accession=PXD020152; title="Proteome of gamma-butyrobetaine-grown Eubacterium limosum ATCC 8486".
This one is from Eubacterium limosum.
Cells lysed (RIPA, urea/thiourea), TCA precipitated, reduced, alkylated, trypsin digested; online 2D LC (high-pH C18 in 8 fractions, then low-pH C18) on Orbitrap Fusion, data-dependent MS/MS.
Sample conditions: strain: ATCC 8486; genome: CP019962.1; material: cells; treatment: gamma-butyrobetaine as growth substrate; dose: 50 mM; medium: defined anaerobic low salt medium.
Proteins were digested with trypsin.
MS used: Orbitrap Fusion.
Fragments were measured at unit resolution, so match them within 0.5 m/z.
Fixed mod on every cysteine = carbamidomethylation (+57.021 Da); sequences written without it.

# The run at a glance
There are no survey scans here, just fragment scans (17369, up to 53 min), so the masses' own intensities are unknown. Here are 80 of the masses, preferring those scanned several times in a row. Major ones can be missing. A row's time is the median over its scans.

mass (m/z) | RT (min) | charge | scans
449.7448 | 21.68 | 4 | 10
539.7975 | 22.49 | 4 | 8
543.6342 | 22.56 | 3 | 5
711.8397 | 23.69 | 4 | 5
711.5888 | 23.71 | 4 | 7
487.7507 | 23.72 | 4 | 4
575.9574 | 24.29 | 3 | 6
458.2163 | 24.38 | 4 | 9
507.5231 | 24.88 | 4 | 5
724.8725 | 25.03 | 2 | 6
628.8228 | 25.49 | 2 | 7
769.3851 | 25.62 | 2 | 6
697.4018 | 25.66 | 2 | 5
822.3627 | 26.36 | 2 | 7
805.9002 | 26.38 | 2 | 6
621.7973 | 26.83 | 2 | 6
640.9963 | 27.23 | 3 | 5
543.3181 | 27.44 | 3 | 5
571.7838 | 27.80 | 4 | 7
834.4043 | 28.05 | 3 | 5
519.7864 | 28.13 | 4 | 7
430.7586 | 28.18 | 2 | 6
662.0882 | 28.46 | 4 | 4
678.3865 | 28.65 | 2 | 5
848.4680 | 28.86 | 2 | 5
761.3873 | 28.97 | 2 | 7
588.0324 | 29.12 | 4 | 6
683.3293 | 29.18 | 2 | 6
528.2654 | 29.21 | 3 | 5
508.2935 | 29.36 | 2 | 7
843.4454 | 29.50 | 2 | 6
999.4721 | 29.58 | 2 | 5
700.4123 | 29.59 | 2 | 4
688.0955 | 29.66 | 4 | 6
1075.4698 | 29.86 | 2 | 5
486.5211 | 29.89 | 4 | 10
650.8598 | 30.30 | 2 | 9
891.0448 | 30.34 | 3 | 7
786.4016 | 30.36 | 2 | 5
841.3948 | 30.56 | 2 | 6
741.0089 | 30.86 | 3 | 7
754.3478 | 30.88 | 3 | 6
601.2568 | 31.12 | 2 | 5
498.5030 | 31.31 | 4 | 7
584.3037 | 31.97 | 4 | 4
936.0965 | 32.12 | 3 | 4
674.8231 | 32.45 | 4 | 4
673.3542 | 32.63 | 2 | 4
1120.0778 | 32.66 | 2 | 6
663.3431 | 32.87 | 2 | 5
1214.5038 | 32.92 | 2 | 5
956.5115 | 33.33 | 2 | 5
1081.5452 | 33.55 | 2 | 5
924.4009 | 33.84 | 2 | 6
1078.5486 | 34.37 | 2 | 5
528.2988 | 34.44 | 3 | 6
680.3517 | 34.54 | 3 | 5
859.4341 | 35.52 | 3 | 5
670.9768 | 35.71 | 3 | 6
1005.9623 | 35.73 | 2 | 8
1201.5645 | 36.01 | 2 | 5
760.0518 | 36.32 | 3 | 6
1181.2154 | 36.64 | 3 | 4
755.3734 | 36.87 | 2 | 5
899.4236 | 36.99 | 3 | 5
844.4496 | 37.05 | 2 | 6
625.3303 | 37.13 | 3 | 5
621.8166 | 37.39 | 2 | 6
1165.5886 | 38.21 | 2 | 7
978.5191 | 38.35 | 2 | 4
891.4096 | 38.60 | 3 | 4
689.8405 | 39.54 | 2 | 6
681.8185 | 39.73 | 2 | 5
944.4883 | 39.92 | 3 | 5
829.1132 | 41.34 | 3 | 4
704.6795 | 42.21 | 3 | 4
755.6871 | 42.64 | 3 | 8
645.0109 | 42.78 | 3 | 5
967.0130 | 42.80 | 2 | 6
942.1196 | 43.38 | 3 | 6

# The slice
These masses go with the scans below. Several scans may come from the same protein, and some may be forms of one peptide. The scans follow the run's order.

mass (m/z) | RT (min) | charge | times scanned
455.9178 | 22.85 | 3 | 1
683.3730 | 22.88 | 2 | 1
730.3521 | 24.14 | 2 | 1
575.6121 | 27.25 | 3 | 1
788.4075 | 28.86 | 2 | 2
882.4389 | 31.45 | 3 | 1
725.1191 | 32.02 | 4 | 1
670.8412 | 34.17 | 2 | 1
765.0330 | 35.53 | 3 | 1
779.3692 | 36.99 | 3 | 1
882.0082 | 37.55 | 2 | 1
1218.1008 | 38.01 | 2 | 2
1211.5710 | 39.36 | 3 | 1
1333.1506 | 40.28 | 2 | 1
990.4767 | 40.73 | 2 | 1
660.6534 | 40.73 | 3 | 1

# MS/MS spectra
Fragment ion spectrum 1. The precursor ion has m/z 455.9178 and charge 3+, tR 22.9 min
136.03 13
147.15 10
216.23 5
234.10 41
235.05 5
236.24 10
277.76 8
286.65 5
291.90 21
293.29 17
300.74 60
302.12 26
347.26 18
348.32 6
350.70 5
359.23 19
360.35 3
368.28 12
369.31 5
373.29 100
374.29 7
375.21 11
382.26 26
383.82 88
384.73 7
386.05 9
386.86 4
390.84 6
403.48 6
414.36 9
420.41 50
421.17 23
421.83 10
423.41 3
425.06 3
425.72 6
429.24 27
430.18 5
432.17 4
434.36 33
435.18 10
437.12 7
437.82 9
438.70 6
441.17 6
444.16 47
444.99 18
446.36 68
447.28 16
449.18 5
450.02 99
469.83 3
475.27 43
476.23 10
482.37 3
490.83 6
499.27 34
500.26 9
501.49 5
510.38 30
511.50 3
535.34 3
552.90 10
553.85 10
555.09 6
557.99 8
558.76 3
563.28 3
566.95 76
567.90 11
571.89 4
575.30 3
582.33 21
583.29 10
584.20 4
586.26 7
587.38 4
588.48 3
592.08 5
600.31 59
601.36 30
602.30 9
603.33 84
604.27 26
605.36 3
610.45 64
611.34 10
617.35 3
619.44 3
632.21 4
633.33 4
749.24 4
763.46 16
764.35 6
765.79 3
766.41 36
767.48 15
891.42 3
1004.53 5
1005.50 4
Proposed sequence: KQEITYQQLSK
Probability correct: 99%
Could also be: none
Ions assigned:
* 373.29 = b6-18(2+)
* 450.02 = prec-18(3+)
* 383.82 = y6(2+)
* 603.33 = y5
* 566.95 = b9(2+)
* 446.36 = b7(2+)
* 610.45 = b10(2+)
* 300.74 = b5(2+)
* 600.31 = b5
* 475.27 = y4
* 234.10 = y2
* 766.41 = y6
* 499.27 = b4
* 434.36 = y7(2+)
* 510.38 = b8(2+)
* 601.36 = b5 iso1
* 382.26 = b6(2+)
* 604.27 = y5 iso1
* 302.12 = y5(2+)
* 291.90 = b5-18(2+)
* 582.33 = b5-18
* 347.26 = y3
* 293.29 = y5-18(2+)
* 763.46 = b6
* 767.48 = y6 iso1
* 136.03 = Imm-Y
* 476.23 = y4 iso1
* 583.29 = b5-18 iso1
* 147.15 = y1
* 386.05 = b3
* 500.26 = b4 iso1
* 557.99 = b9-18(2+)
* 490.83 = y8(2+)
* 764.35 = b6 iso1
* 619.44 = y10(2+)
* 891.42 = b7

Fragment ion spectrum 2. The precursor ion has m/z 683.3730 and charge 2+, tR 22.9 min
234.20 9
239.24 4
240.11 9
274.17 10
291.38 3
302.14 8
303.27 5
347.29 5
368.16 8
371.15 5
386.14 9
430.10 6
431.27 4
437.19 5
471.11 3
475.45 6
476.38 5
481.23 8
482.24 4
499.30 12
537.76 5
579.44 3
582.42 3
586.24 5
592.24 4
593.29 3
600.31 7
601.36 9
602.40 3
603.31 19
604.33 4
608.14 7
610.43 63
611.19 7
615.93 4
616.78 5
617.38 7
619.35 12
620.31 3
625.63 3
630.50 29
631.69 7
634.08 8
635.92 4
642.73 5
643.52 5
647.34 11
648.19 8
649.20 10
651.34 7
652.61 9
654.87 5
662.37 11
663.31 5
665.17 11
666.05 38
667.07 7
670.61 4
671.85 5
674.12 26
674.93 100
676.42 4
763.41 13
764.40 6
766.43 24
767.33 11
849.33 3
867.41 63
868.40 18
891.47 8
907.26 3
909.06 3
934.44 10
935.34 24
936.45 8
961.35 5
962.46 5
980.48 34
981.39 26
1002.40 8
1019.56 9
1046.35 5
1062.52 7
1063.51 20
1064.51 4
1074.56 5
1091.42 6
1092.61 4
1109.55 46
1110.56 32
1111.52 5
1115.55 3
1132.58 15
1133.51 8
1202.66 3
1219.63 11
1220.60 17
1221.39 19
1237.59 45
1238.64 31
The same neutral mass as scan 1, at another charge and at about the same time. The peaks in common include scan 1's b6, b7, y2, y3, y5, y5(2+), y6 and y10(2+).
Proposed sequence: KQEITYQQLSK
Probability correct: 99%
Could also be: none
Ions assigned:
* 610.43 = b10(2+) or y10-18(2+)
* 867.41 = y7
* 1109.55 = y9
* 1237.59 = y10
* 980.48 = y8
* 1110.56 = y9 iso1
* 1238.64 = y10 iso1
* 981.39 = y8 iso1
* 766.43 = y6
* 603.31 = y5
* 868.40 = y7 iso1
* 1220.60 = y10-17
* 1132.58 = b9
* 763.41 = b6
* 619.35 = y10(2+)
* 499.30 = b4
* 1219.63 = b10
* 767.33 = y6 iso1
* 234.20 = y2
* 386.14 = b3
* 1019.56 = b8
* 240.11 = b2-17
* 302.14 = y5(2+)
* 1002.40 = b8-17
* 481.23 = b4-18
* 1133.51 = b9 iso1
* 368.16 = b3-18
* 891.47 = b7
* 600.31 = b5
* 764.40 = b6 iso1
* 347.29 = y3
* 962.46 = y8-18
* 604.33 = y5 iso1
* 849.33 = y7-18
* 1115.55 = b9-17
* 1202.66 = b10-17

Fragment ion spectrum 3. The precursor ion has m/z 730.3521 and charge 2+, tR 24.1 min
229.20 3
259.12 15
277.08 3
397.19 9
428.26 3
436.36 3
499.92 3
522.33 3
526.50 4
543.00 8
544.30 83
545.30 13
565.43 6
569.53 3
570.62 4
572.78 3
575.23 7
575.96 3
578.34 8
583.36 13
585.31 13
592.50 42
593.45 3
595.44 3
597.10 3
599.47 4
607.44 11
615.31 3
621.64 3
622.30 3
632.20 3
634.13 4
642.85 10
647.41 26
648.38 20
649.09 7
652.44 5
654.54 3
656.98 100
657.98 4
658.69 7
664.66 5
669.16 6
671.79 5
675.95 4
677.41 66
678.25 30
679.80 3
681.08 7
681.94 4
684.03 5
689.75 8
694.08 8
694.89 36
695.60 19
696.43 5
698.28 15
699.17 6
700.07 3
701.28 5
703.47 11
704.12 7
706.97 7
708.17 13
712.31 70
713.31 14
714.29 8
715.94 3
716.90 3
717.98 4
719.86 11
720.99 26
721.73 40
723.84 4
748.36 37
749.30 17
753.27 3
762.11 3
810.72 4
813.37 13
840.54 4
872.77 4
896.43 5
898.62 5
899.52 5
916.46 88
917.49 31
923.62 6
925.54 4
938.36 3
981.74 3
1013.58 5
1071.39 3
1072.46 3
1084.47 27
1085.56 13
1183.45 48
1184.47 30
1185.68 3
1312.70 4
Proposed sequence: YPKEETPAPAVEE
Probability correct: 99%
Could also be: none
Ions assigned:
* 656.98 = b12(2+)
* 916.46 = b8
* 544.30 = y5
* 712.31 = y7
* 1183.45 = b11
* 592.50 = b11(2+)
* 721.73 = prec-18(2+)
* 748.36 = b6
* 917.49 = b8 iso1
* 1184.47 = b11 iso1
* 1084.47 = b10
* 647.41 = b5
* 749.30 = b6 iso1
* 259.12 = y2-18
* 713.31 = y7 iso1
* 1085.56 = b10 iso1
* 813.37 = y8
* 545.30 = y5 iso1
* 543.00 = b10(2+)
* 1013.58 = b9
* 1312.70 = b12
* 277.08 = y2
* 615.31 = y6
* 1071.39 = y10

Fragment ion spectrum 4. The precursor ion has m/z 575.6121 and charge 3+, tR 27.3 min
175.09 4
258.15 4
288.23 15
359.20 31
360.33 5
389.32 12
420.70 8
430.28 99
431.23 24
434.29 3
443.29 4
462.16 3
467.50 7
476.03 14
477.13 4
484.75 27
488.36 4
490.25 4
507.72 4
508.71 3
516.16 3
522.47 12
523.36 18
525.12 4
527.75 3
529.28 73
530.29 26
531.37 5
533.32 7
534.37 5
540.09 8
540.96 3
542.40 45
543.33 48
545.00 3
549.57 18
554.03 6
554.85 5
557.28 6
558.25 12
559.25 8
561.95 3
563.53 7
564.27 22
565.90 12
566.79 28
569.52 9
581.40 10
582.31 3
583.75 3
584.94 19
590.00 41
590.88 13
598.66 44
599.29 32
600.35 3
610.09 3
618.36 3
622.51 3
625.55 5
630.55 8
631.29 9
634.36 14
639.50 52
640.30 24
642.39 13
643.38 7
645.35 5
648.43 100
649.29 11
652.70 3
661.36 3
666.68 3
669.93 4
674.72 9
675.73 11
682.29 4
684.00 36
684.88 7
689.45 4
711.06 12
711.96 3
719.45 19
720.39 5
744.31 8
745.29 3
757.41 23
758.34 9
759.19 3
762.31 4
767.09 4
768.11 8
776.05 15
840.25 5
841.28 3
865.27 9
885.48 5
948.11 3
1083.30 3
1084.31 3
Proposed sequence: AEHSDGNEQDLVAALR
Probability correct: 99%
Could also be: none
Ions assigned:
* 648.43 = b12(2+)
* 430.28 = y4
* 529.28 = y5
* 639.50 = b12-18(2+)
* 542.40 = b10(2+)
* 598.66 = b11(2+)
* 590.00 = b11-18(2+)
* 684.00 = b13(2+)
* 359.20 = y3
* 484.75 = b9(2+)
* 530.29 = y5 iso1
* 431.23 = y4 iso1
* 757.41 = y7
* 719.45 = b14(2+)
* 776.05 = b15(2+)
* 288.23 = y2
* 642.39 = y6
* 758.34 = y7 iso1
* 674.72 = b13-18(2+)
* 540.09 = b5
* 420.70 = b8(2+)
* 643.38 = y6 iso1
* 360.33 = y3 iso1
* 885.48 = y8
* 840.25 = b8
* 175.09 = y1
* 443.29 = y8(2+)
* 507.72 = y9(2+)
* 540.96 = b5 iso1
* 1083.30 = b10
* 1084.31 = b10 iso1

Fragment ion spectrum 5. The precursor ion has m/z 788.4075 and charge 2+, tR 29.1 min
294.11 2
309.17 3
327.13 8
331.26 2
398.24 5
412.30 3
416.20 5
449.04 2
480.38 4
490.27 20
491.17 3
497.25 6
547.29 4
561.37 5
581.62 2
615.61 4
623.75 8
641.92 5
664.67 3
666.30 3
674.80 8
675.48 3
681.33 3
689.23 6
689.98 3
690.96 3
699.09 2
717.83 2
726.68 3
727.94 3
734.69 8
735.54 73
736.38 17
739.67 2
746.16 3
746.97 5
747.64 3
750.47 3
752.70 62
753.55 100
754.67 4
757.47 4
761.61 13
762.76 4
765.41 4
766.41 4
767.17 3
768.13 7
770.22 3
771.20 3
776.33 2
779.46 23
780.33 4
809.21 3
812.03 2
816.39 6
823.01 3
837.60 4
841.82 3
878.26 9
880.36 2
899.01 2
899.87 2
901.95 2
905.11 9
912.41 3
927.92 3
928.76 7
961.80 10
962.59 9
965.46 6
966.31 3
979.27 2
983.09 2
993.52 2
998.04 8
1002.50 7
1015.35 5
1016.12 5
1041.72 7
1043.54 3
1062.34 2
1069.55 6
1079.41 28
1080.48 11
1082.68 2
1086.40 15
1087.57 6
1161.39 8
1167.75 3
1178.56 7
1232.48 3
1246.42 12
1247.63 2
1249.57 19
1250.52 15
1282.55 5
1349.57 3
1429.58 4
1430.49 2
Proposed sequence: NLVAVNSDSDAPVFK
Probability correct: 99%
Could also be: none
Ions assigned:
* 1079.41 = y10
* 779.46 = prec-18(2+)
* 490.27 = y4
* 1249.57 = y12
* 1086.40 = b11
* 1250.52 = y12 iso1
* 1080.48 = y10 iso1
* 878.26 = y8
* 327.13 = b3
* 1178.56 = y11
* 497.25 = b5
* 965.46 = y9
* 1087.57 = b11 iso1
* 1015.35 = b10
* 1282.55 = b13
* 398.24 = b4
* 561.37 = y5
* 1429.58 = b14
* 681.33 = b7-17
* 1232.48 = y12-17
* 309.17 = b3-18
* 966.31 = y9 iso1
* 491.17 = y4 iso1
* 294.11 = y2
* 1430.49 = b14 iso1

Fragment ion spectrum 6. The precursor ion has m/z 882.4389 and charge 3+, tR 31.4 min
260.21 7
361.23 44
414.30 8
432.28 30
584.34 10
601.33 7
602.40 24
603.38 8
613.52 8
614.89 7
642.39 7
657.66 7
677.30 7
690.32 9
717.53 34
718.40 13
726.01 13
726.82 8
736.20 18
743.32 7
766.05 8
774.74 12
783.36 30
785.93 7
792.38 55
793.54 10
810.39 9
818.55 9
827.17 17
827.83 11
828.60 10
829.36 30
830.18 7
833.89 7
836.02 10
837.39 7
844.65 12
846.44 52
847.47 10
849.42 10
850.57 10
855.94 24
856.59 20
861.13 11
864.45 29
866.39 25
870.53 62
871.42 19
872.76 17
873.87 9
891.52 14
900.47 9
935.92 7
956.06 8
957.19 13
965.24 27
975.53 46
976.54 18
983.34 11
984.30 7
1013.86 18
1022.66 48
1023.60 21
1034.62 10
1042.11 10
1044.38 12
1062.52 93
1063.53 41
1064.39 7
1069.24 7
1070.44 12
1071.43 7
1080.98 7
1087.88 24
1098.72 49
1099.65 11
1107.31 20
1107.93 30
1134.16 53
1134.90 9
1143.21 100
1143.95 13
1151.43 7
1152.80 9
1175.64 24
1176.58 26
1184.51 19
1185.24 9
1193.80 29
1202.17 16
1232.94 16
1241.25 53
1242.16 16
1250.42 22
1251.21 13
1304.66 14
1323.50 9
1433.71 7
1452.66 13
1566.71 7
Proposed sequence: ELTEKPGETLNEELSEEDGLATIK
Probability correct: 99%
Could also be: none
Ions assigned:
* 1143.21 = b21(2+)
* 1062.52 = y10
* 792.38 = b14(2+)
* 1241.25 = b23-18(2+)
* 1134.16 = b21-18(2+)
* 846.44 = y8
* 1098.72 = b10 or b20-18(2+)
* 1022.66 = b18(2+)
* 975.53 = y9
* 361.23 = y3
* 1063.53 = y10 iso1
* 717.53 = y13(2+) or y7
* 432.28 = y4
* 783.36 = b14-18(2+)
* 1193.80 = b22(2+)
* 965.24 = b17(2+)
* 866.39 = b8-18
* 602.40 = y6
* 1175.64 = y11
* 1250.42 = b23(2+) or y23-17(2+)
* 976.54 = y9 iso1
* 736.20 = b13(2+)
* 1202.17 = y22(2+)
* 1304.66 = y12
* 891.52 = b16-18(2+)
* 1452.66 = b13-18
* 847.47 = y8 iso1
* 584.34 = b5-17 or y6-18
* 1042.11 = b19-18(2+)
* 836.02 = b15(2+)
* 900.47 = b16(2+)
* 414.30 = y4-18
* 956.06 = b17-18(2+)
* 603.38 = y6 iso1
* 1433.71 = y13
* 260.21 = y2
* 601.33 = b5
* 1151.43 = y21(2+)
* 1566.71 = b14-17

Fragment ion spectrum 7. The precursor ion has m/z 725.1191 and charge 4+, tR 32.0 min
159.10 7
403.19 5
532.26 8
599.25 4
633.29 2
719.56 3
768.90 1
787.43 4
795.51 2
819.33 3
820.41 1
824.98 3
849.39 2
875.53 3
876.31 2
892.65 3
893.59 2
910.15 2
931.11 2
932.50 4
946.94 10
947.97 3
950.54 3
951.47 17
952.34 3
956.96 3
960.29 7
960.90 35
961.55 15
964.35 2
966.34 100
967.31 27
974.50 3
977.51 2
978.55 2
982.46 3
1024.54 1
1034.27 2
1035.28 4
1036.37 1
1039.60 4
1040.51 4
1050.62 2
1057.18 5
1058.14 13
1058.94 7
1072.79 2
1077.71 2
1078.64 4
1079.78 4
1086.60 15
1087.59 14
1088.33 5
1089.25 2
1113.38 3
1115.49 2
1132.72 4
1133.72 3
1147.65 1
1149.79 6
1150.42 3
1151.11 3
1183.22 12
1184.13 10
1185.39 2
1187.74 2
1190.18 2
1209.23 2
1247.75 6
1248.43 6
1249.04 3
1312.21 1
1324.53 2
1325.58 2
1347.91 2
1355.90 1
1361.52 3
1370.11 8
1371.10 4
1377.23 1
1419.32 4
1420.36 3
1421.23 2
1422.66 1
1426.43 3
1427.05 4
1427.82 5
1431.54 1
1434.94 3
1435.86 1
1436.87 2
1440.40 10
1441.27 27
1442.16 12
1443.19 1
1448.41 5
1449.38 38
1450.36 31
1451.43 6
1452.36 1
Proposed sequence: unassigned

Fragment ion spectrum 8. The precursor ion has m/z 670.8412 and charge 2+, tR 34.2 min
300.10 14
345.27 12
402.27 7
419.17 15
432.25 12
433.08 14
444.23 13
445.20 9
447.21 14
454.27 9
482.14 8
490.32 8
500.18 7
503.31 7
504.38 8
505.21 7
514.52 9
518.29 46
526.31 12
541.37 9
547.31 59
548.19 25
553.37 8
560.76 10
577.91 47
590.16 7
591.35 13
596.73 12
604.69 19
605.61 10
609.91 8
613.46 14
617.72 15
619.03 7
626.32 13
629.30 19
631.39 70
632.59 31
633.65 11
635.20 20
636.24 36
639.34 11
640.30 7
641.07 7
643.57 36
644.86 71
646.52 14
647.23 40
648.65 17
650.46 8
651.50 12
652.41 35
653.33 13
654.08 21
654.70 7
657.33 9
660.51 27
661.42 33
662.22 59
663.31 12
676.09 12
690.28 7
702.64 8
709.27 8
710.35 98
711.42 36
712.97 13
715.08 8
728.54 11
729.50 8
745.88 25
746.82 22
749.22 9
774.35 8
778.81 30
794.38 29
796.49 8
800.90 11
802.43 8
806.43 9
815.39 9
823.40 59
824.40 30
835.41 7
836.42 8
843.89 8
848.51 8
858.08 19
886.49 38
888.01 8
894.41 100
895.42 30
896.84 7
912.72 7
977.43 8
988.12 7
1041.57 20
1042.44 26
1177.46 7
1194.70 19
Proposed sequence: GELFALYDDGLK
Probability correct: 99%
Could also be: none
Ions assigned:
* 894.41 = y8
* 710.35 = y6
* 631.39 = b6
* 823.40 = y7
* 662.22 = prec-18(2+)
* 547.31 = y5
* 577.91 = y10(2+)
* 518.29 = b5
* 711.42 = y6 iso1
* 632.59 = b6 iso1
* 824.40 = y7 iso1
* 895.42 = y8 iso1
* 794.38 = b7
* 548.19 = y5 iso1
* 1041.57 = y9
* 1194.70 = b11
* 419.17 = a4
* 447.21 = b4
* 300.10 = b3
* 432.25 = y4
* 806.43 = y7-17
* 490.32 = a5
* 500.18 = b5-18

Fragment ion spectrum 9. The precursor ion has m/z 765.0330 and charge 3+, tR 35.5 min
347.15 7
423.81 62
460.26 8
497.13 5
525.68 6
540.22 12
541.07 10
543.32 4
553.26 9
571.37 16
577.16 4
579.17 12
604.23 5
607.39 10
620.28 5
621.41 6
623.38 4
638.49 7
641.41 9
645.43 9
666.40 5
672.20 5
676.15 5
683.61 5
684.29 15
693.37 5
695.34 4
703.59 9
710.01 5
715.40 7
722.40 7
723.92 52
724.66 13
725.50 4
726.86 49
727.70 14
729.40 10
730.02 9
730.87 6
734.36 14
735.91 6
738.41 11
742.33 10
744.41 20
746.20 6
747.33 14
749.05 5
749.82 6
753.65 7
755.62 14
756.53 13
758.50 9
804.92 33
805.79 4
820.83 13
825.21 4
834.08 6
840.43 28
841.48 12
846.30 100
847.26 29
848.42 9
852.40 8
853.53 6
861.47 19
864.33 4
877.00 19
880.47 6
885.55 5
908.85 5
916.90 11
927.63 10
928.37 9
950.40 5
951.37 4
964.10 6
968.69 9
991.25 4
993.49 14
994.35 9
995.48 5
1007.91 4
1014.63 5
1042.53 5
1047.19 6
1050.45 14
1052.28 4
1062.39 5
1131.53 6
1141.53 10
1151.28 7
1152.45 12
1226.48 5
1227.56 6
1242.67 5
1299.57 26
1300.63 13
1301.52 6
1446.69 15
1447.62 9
Proposed sequence: EAGVDVIGVSDVTGFPECLDGR at M+1
Probability correct: 99%
Could also be: none
Ions assigned:
* 846.30 = y7
* 423.81 = y7(2+)
* 723.92 = b15(2+)
* 726.86 = y13(2+)
* 804.92 = y15(2+)
* 847.26 = y7 iso1
* 840.43 = b9
* 1299.57 = b14
* 861.47 = y16(2+)
* 571.37 = b6 or b12(2+)
* 684.29 = b7
* 1446.69 = b15
* 1050.45 = y9
* 993.49 = y8
* 1300.63 = b14 iso1
* 841.48 = b9 iso1
* 916.90 = b18(2+)
* 927.63 = b10
* 1141.53 = b12
* 641.41 = b14-18(2+)
* 994.35 = y8 iso1
* 1447.62 = b15 iso1
* 968.69 = y18(2+)
* 553.26 = b6-18
* 852.40 = y16-18(2+)
* 460.26 = y4
* 347.15 = y3
* 620.28 = y5
* 1042.53 = b11
* 1242.67 = b13
* 666.40 = b7-18

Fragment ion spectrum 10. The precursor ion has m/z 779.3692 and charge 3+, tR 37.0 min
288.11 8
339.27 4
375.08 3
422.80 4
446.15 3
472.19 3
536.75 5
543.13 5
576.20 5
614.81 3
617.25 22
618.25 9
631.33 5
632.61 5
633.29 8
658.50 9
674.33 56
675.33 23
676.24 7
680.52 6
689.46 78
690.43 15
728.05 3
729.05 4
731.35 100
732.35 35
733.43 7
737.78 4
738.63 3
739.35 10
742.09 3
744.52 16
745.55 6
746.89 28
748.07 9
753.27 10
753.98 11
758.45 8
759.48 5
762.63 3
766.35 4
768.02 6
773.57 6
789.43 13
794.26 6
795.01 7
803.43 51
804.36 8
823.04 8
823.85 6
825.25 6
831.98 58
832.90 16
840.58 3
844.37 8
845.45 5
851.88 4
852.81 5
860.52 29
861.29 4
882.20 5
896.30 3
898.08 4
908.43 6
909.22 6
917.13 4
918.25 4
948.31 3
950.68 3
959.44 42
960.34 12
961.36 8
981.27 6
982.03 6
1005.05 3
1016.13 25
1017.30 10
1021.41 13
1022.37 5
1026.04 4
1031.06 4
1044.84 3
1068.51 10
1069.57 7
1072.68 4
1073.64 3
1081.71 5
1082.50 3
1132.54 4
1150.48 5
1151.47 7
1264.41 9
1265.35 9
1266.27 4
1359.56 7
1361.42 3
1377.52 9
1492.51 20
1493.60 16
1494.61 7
Proposed sequence: EGVAFEDCIENIDIGGPTMLR
Probability correct: 99%
Could also be: none
Ions assigned:
* 731.35 = y7
* 689.46 = b12(2+)
* 831.98 = b15(2+)
* 674.33 = y6
* 803.43 = b14(2+)
* 959.44 = y9
* 732.35 = y7 iso1
* 860.52 = b16(2+)
* 746.89 = b13(2+)
* 1016.13 = b19-18(2+)
* 675.33 = y6 iso1
* 617.25 = y5
* 1492.51 = b13
* 1493.60 = b13 iso1
* 1021.41 = b9
* 960.34 = y9 iso1
* 658.50 = y12(2+)
* 1377.52 = b12
* 618.25 = y5 iso1
* 1264.41 = b11
* 823.04 = b15-18(2+)
* 288.11 = y2
* 633.29 = b6
* 844.37 = y8
* 1359.56 = b12-18
* 536.75 = y10(2+)
* 1022.37 = b9 iso1
* 1150.48 = b10
* 845.45 = y8 iso1
* 1026.04 = y18(2+)

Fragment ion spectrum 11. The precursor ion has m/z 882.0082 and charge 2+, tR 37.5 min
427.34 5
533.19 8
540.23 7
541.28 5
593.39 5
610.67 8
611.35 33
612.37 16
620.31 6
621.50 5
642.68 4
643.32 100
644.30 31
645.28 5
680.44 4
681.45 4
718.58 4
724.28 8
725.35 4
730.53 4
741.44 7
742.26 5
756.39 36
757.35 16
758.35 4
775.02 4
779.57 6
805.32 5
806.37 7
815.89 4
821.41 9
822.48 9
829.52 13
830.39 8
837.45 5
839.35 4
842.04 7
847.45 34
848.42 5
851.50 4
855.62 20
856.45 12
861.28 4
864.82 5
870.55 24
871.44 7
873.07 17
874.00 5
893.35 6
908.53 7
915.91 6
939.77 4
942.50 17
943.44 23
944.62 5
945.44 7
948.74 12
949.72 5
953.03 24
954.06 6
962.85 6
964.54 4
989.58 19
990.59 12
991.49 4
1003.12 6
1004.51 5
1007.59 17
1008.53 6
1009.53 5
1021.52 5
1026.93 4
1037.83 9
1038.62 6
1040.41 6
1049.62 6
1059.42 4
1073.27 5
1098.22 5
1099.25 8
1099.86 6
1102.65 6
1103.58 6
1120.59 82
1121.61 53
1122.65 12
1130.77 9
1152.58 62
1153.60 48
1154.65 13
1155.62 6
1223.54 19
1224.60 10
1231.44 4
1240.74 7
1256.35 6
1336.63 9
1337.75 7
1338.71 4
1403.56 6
Proposed sequence: DVLVLAPLSVLPENQR
Probability correct: 99%
Could also be: none
Ions assigned:
* 643.32 = y5
* 1120.59 = b11
* 1152.58 = y10
* 1121.61 = b11 iso1
* 1153.60 = y10 iso1
* 756.39 = y6
* 611.35 = b6
* 644.30 = y5 iso1
* 855.62 = y7
* 989.58 = b10-18
* 1223.54 = y11
* 1007.59 = b10
* 873.07 = prec-18(2+)
* 942.50 = y8
* 757.35 = y6 iso1
* 612.37 = b6 iso1
* 856.45 = y7 iso1
* 990.59 = b10-18 iso1
* 1224.60 = y11 iso1
* 1336.63 = y12
* 821.41 = b8
* 908.53 = b9
* 1337.75 = y12 iso1
* 540.23 = b5
* 1102.65 = b11-18
* 1008.53 = b10 iso1
* 427.34 = b4
* 593.39 = b6-18
* 837.45 = y7-18
* 680.44 = a7

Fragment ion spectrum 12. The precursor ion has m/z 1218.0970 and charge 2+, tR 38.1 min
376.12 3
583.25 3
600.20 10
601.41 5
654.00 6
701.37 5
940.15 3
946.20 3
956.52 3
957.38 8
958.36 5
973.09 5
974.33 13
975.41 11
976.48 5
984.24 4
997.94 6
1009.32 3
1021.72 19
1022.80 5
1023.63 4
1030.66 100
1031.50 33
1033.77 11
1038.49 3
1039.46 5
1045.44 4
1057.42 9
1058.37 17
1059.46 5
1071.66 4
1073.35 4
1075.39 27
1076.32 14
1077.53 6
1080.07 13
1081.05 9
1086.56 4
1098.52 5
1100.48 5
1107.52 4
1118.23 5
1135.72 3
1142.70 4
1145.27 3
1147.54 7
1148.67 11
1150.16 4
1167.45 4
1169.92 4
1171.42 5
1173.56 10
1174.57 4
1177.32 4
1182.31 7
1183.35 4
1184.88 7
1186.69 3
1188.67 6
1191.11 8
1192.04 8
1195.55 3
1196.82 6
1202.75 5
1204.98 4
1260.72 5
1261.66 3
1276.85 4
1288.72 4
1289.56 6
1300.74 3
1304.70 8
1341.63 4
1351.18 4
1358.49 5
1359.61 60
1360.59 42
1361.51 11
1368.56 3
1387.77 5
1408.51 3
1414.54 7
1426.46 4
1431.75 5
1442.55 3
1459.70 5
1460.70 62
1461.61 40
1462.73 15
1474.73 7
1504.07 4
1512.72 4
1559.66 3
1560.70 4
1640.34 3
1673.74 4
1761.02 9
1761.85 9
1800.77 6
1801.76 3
Proposed sequence: unidentified

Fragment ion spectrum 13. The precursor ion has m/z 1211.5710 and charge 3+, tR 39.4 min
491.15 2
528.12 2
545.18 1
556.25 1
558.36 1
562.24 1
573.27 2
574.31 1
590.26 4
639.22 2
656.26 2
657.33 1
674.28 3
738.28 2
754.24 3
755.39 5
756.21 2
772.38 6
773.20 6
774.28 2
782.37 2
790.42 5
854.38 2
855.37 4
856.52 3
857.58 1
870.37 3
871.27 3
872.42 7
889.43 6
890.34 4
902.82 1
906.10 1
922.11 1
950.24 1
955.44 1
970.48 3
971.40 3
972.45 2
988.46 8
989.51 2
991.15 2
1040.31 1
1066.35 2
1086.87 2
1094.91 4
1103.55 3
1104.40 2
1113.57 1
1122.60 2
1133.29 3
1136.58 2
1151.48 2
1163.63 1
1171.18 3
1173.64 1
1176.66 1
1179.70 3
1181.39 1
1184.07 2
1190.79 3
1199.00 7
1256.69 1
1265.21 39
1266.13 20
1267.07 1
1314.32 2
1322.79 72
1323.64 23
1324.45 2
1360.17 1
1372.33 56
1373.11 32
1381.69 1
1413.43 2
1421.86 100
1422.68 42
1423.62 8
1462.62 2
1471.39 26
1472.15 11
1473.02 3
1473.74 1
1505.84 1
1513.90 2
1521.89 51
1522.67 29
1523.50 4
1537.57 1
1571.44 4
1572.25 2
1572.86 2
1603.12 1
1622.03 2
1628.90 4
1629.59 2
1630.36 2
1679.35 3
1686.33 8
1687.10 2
Proposed sequence: NFNDVTVVVDPEDYDVVLNELEKDGATSYDTR at M+1
Probability correct: 90%
Could also be: none
Ions assigned:
* 1421.86 = y25(2+)
* 1322.79 = y23(2+)
* 1372.33 = y24(2+)
* 1521.89 = y27(2+)
* 1265.21 = y22(2+)
* 1471.39 = y26(2+)
* 988.46 = b9
* 872.42 = b8-17
* 889.43 = b8
* 772.38 = b7-18
* 790.42 = b7
* 1571.44 = y28(2+)
* 590.26 = b5
* 1628.90 = y29(2+)
* 971.40 = b9-17
* 970.48 = b9-18
* 1103.55 = b10
* 674.28 = b6-17
* 870.37 = y8
* 1104.40 = b10 iso1
* 972.45 = b9-17 iso1
* 989.51 = b9 iso1

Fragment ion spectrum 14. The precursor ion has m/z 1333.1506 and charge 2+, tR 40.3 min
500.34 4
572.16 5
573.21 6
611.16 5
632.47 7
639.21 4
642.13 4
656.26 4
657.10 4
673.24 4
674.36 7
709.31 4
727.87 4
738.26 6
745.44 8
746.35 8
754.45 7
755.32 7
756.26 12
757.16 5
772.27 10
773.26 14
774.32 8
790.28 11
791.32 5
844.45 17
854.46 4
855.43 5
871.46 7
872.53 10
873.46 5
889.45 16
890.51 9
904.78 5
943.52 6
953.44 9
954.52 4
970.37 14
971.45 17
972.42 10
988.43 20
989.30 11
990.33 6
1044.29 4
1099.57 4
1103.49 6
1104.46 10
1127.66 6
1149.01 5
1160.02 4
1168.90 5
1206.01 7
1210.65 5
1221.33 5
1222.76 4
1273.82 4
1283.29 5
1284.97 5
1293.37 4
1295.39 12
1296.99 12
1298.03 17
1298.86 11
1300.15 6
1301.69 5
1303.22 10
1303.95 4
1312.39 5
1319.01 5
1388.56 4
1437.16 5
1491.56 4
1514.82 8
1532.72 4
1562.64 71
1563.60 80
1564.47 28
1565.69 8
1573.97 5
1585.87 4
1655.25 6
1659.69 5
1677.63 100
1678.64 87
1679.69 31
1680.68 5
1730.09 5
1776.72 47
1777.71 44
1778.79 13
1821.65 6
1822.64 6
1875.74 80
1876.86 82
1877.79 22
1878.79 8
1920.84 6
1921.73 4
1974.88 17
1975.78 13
Proposed sequence: NFNDVTVVVDPEDYDVVLNELEK
Probability correct: 90%
Could also be: none
Ions assigned:
* 1677.63 = y14
* 1678.64 = y14 iso1
* 1876.86 = y16 iso1
* 1563.60 = y13 iso1
* 1875.74 = y16
* 1562.64 = y13
* 1776.72 = y15
* 1777.71 = y15 iso1
* 988.43 = b9
* 844.45 = y7
* 1974.88 = y17
* 971.45 = b9-17
* 889.45 = b8
* 773.26 = b7-17
* 970.37 = b9-18
* 1975.78 = y17 iso1
* 790.28 = b7
* 989.30 = b9 iso1
* 972.42 = b9-17 iso1
* 772.27 = b7-18
* 890.51 = b8 iso1
* 745.44 = y6
* 774.32 = b7-17 iso1
* 871.46 = b8-18
* 943.52 = y8
* 573.21 = b5-17
* 1822.64 = b16 iso1
* 1821.65 = b16
* 1920.84 = b17
* 1103.49 = b10
* 791.32 = b7 iso1
* 1659.69 = y14-18
* 572.16 = b5-18
* 1921.73 = b17 iso1
* 673.24 = b6-18

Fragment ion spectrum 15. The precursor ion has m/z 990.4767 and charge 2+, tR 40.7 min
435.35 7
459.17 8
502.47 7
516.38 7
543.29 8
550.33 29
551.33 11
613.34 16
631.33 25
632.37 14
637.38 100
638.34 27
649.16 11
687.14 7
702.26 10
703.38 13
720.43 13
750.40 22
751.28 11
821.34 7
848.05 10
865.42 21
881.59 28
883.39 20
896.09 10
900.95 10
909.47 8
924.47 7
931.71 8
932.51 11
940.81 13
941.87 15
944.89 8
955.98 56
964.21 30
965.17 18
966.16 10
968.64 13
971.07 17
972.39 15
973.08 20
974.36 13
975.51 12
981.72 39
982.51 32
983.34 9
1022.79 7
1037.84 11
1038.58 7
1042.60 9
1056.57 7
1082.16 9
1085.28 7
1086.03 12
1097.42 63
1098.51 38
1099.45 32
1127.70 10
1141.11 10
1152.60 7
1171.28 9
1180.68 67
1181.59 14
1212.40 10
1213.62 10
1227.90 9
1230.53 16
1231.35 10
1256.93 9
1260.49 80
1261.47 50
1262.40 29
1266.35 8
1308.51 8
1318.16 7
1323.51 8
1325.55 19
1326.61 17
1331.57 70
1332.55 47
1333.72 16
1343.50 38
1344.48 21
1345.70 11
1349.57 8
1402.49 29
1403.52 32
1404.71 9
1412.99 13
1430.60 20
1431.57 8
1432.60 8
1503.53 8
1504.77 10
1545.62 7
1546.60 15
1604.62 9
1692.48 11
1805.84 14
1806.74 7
Proposed sequence: VFETTAAYDTMISDFLR
Probability correct: 99%
Could also be: none
Ions assigned:
* 637.38 = y5
* 1260.49 = y10
* 1331.57 = y11
* 1097.42 = y9
* 1261.47 = y10 iso1
* 1332.55 = y11 iso1
* 981.72 = prec-18(2+)
* 1098.51 = y9 iso1
* 1343.50 = b12
* 982.51 = y8
* 1402.49 = y12
* 550.33 = y4
* 881.59 = y7
* 638.34 = y5 iso1
* 631.33 = b6-18
* 750.40 = y6
* 865.42 = b8-18
* 1344.48 = b12 iso1
* 1430.60 = b13
* 883.39 = b8
* 1325.55 = b12-18
* 1326.61 = b12-18 iso1
* 1230.53 = b11
* 1805.84 = b16
* 720.43 = b7
* 551.33 = y4 iso1
* 649.16 = b6
* 751.28 = y6 iso1
* 1212.40 = b11-18
* 702.26 = b7-18
* 1231.35 = b11 iso1
* 983.34 = y8 iso1
* 1604.62 = y14
* 1431.57 = b13 iso1
* 459.17 = b4-18
* 1503.53 = y13
* 435.35 = y3
* 1806.74 = b16 iso1
* 1545.62 = b14

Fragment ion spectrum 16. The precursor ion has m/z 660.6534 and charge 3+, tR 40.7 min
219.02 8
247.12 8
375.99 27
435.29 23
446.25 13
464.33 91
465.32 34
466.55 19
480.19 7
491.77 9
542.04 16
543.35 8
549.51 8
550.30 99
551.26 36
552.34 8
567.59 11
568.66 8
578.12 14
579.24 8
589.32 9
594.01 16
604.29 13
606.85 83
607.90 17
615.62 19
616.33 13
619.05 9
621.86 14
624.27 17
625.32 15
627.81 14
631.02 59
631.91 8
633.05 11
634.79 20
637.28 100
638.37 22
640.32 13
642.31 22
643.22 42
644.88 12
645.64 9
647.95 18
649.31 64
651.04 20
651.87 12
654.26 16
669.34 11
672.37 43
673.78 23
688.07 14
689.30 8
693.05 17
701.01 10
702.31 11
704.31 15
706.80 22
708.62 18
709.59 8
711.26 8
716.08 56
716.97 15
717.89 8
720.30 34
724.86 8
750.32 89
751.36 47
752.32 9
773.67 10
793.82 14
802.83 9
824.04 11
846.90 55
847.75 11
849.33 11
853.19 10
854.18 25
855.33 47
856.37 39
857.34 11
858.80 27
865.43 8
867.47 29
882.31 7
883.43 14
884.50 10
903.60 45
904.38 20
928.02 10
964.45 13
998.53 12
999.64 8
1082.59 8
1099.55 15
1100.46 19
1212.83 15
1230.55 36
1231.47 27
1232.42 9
Same neutral mass as scan 15, in a different charge state and at about the same time. The peaks in common include scan 15's b6, b7, b8, b11, y3, y4, y5 and y6.
Proposed sequence: VFETTAAYDTMISDFLR
Probability correct: 99%
Could also be: none
Ions assigned:
* 637.28 = y5
* 550.30 = y4
* 750.32 = y6
* 606.85 = b11-18(2+)
* 649.31 = b6
* 631.02 = y10(2+)
* 716.08 = b13(2+)
* 846.90 = b15(2+)
* 751.36 = y6 iso1
* 903.60 = b16(2+)
* 672.37 = b12(2+)
* 1230.55 = b11
* 551.26 = y4 iso1
* 720.30 = b7
* 867.47 = y15(2+)
* 1231.47 = b11 iso1
* 435.29 = y3
* 706.80 = b13-18(2+)
* 638.37 = y5 iso1
* 1099.55 = b10
* 883.43 = b8
* 702.31 = b7-18 or y12(2+)
* 884.50 = b8 iso1
* 491.77 = y8(2+)
* 802.83 = y14(2+)
* 549.51 = y9(2+)
* 247.12 = b2
* 865.43 = b8-18

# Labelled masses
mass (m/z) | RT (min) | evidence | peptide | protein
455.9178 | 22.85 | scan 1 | KQEITYQQLSK | MFS transporter (A0AAC9QRQ8)
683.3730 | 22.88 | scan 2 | KQEITYQQLSK | MFS transporter (A0AAC9QRQ8)
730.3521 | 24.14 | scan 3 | YPKEETPAPAVEE | MFS transporter (A0AAC9QRQ8)
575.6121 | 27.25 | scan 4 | AEHSDGNEQDLVAALR | N-acetyltransferase (A0AAC9QUP2)
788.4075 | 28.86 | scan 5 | NLVAVNSDSDAPVFK | Electron transfer flavoprotein alpha subunit apoprotein (A0AAC9QV21)
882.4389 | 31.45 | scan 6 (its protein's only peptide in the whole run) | ELTEKPGETLNEELSEEDGLATIK | MurR/RpiR family transcriptional regulator (A0AAC9QS00) (rests on one peptide)
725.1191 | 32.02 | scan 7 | unassigned | -
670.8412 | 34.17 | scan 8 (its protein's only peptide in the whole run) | GELFALYDDGLK | GNAT family N-acetyltransferase (A0ABT5UP71) (rests on one peptide)
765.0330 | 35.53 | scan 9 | EAGVDVIGVSDVTGFPECLDGR at M+1 | purH
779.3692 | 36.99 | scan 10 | EGVAFEDCIENIDIGGPTMLR | purH
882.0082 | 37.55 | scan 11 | DVLVLAPLSVLPENQR | N-acetyltransferase (A0AAC9QUP2)
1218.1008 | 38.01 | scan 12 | unassigned | -
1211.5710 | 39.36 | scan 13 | NFNDVTVVVDPEDYDVVLNELEKDGATSYDTR at M+1 | purH
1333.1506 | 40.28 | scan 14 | NFNDVTVVVDPEDYDVVLNELEK | purH
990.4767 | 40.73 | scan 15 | VFETTAAYDTMISDFLR | purH
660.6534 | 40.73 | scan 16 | VFETTAAYDTMISDFLR | purH

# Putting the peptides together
- Scans 1, 2 and 3: 2 peptides of MFS transporter (B2M23_02250, A0AAC9QRQ8). These scans cover residues 3-13 and 418-430 of its 430 residues.
- Scans 4 and 11: 2 peptides of N-acetyltransferase (B2M23_11035, A0AAC9QUP2). These scans cover residues 25-40 and 74-89 of its 169 residues.
- Scans 9, 10, 13, 14, 15 and 16: 5 peptides of Bifunctional purine biosynthesis protein PurH (purH, A0AAC9W3A8). These scans cover residues 39-60, 110-130, 135-166 and 173-189 of its 510 residues.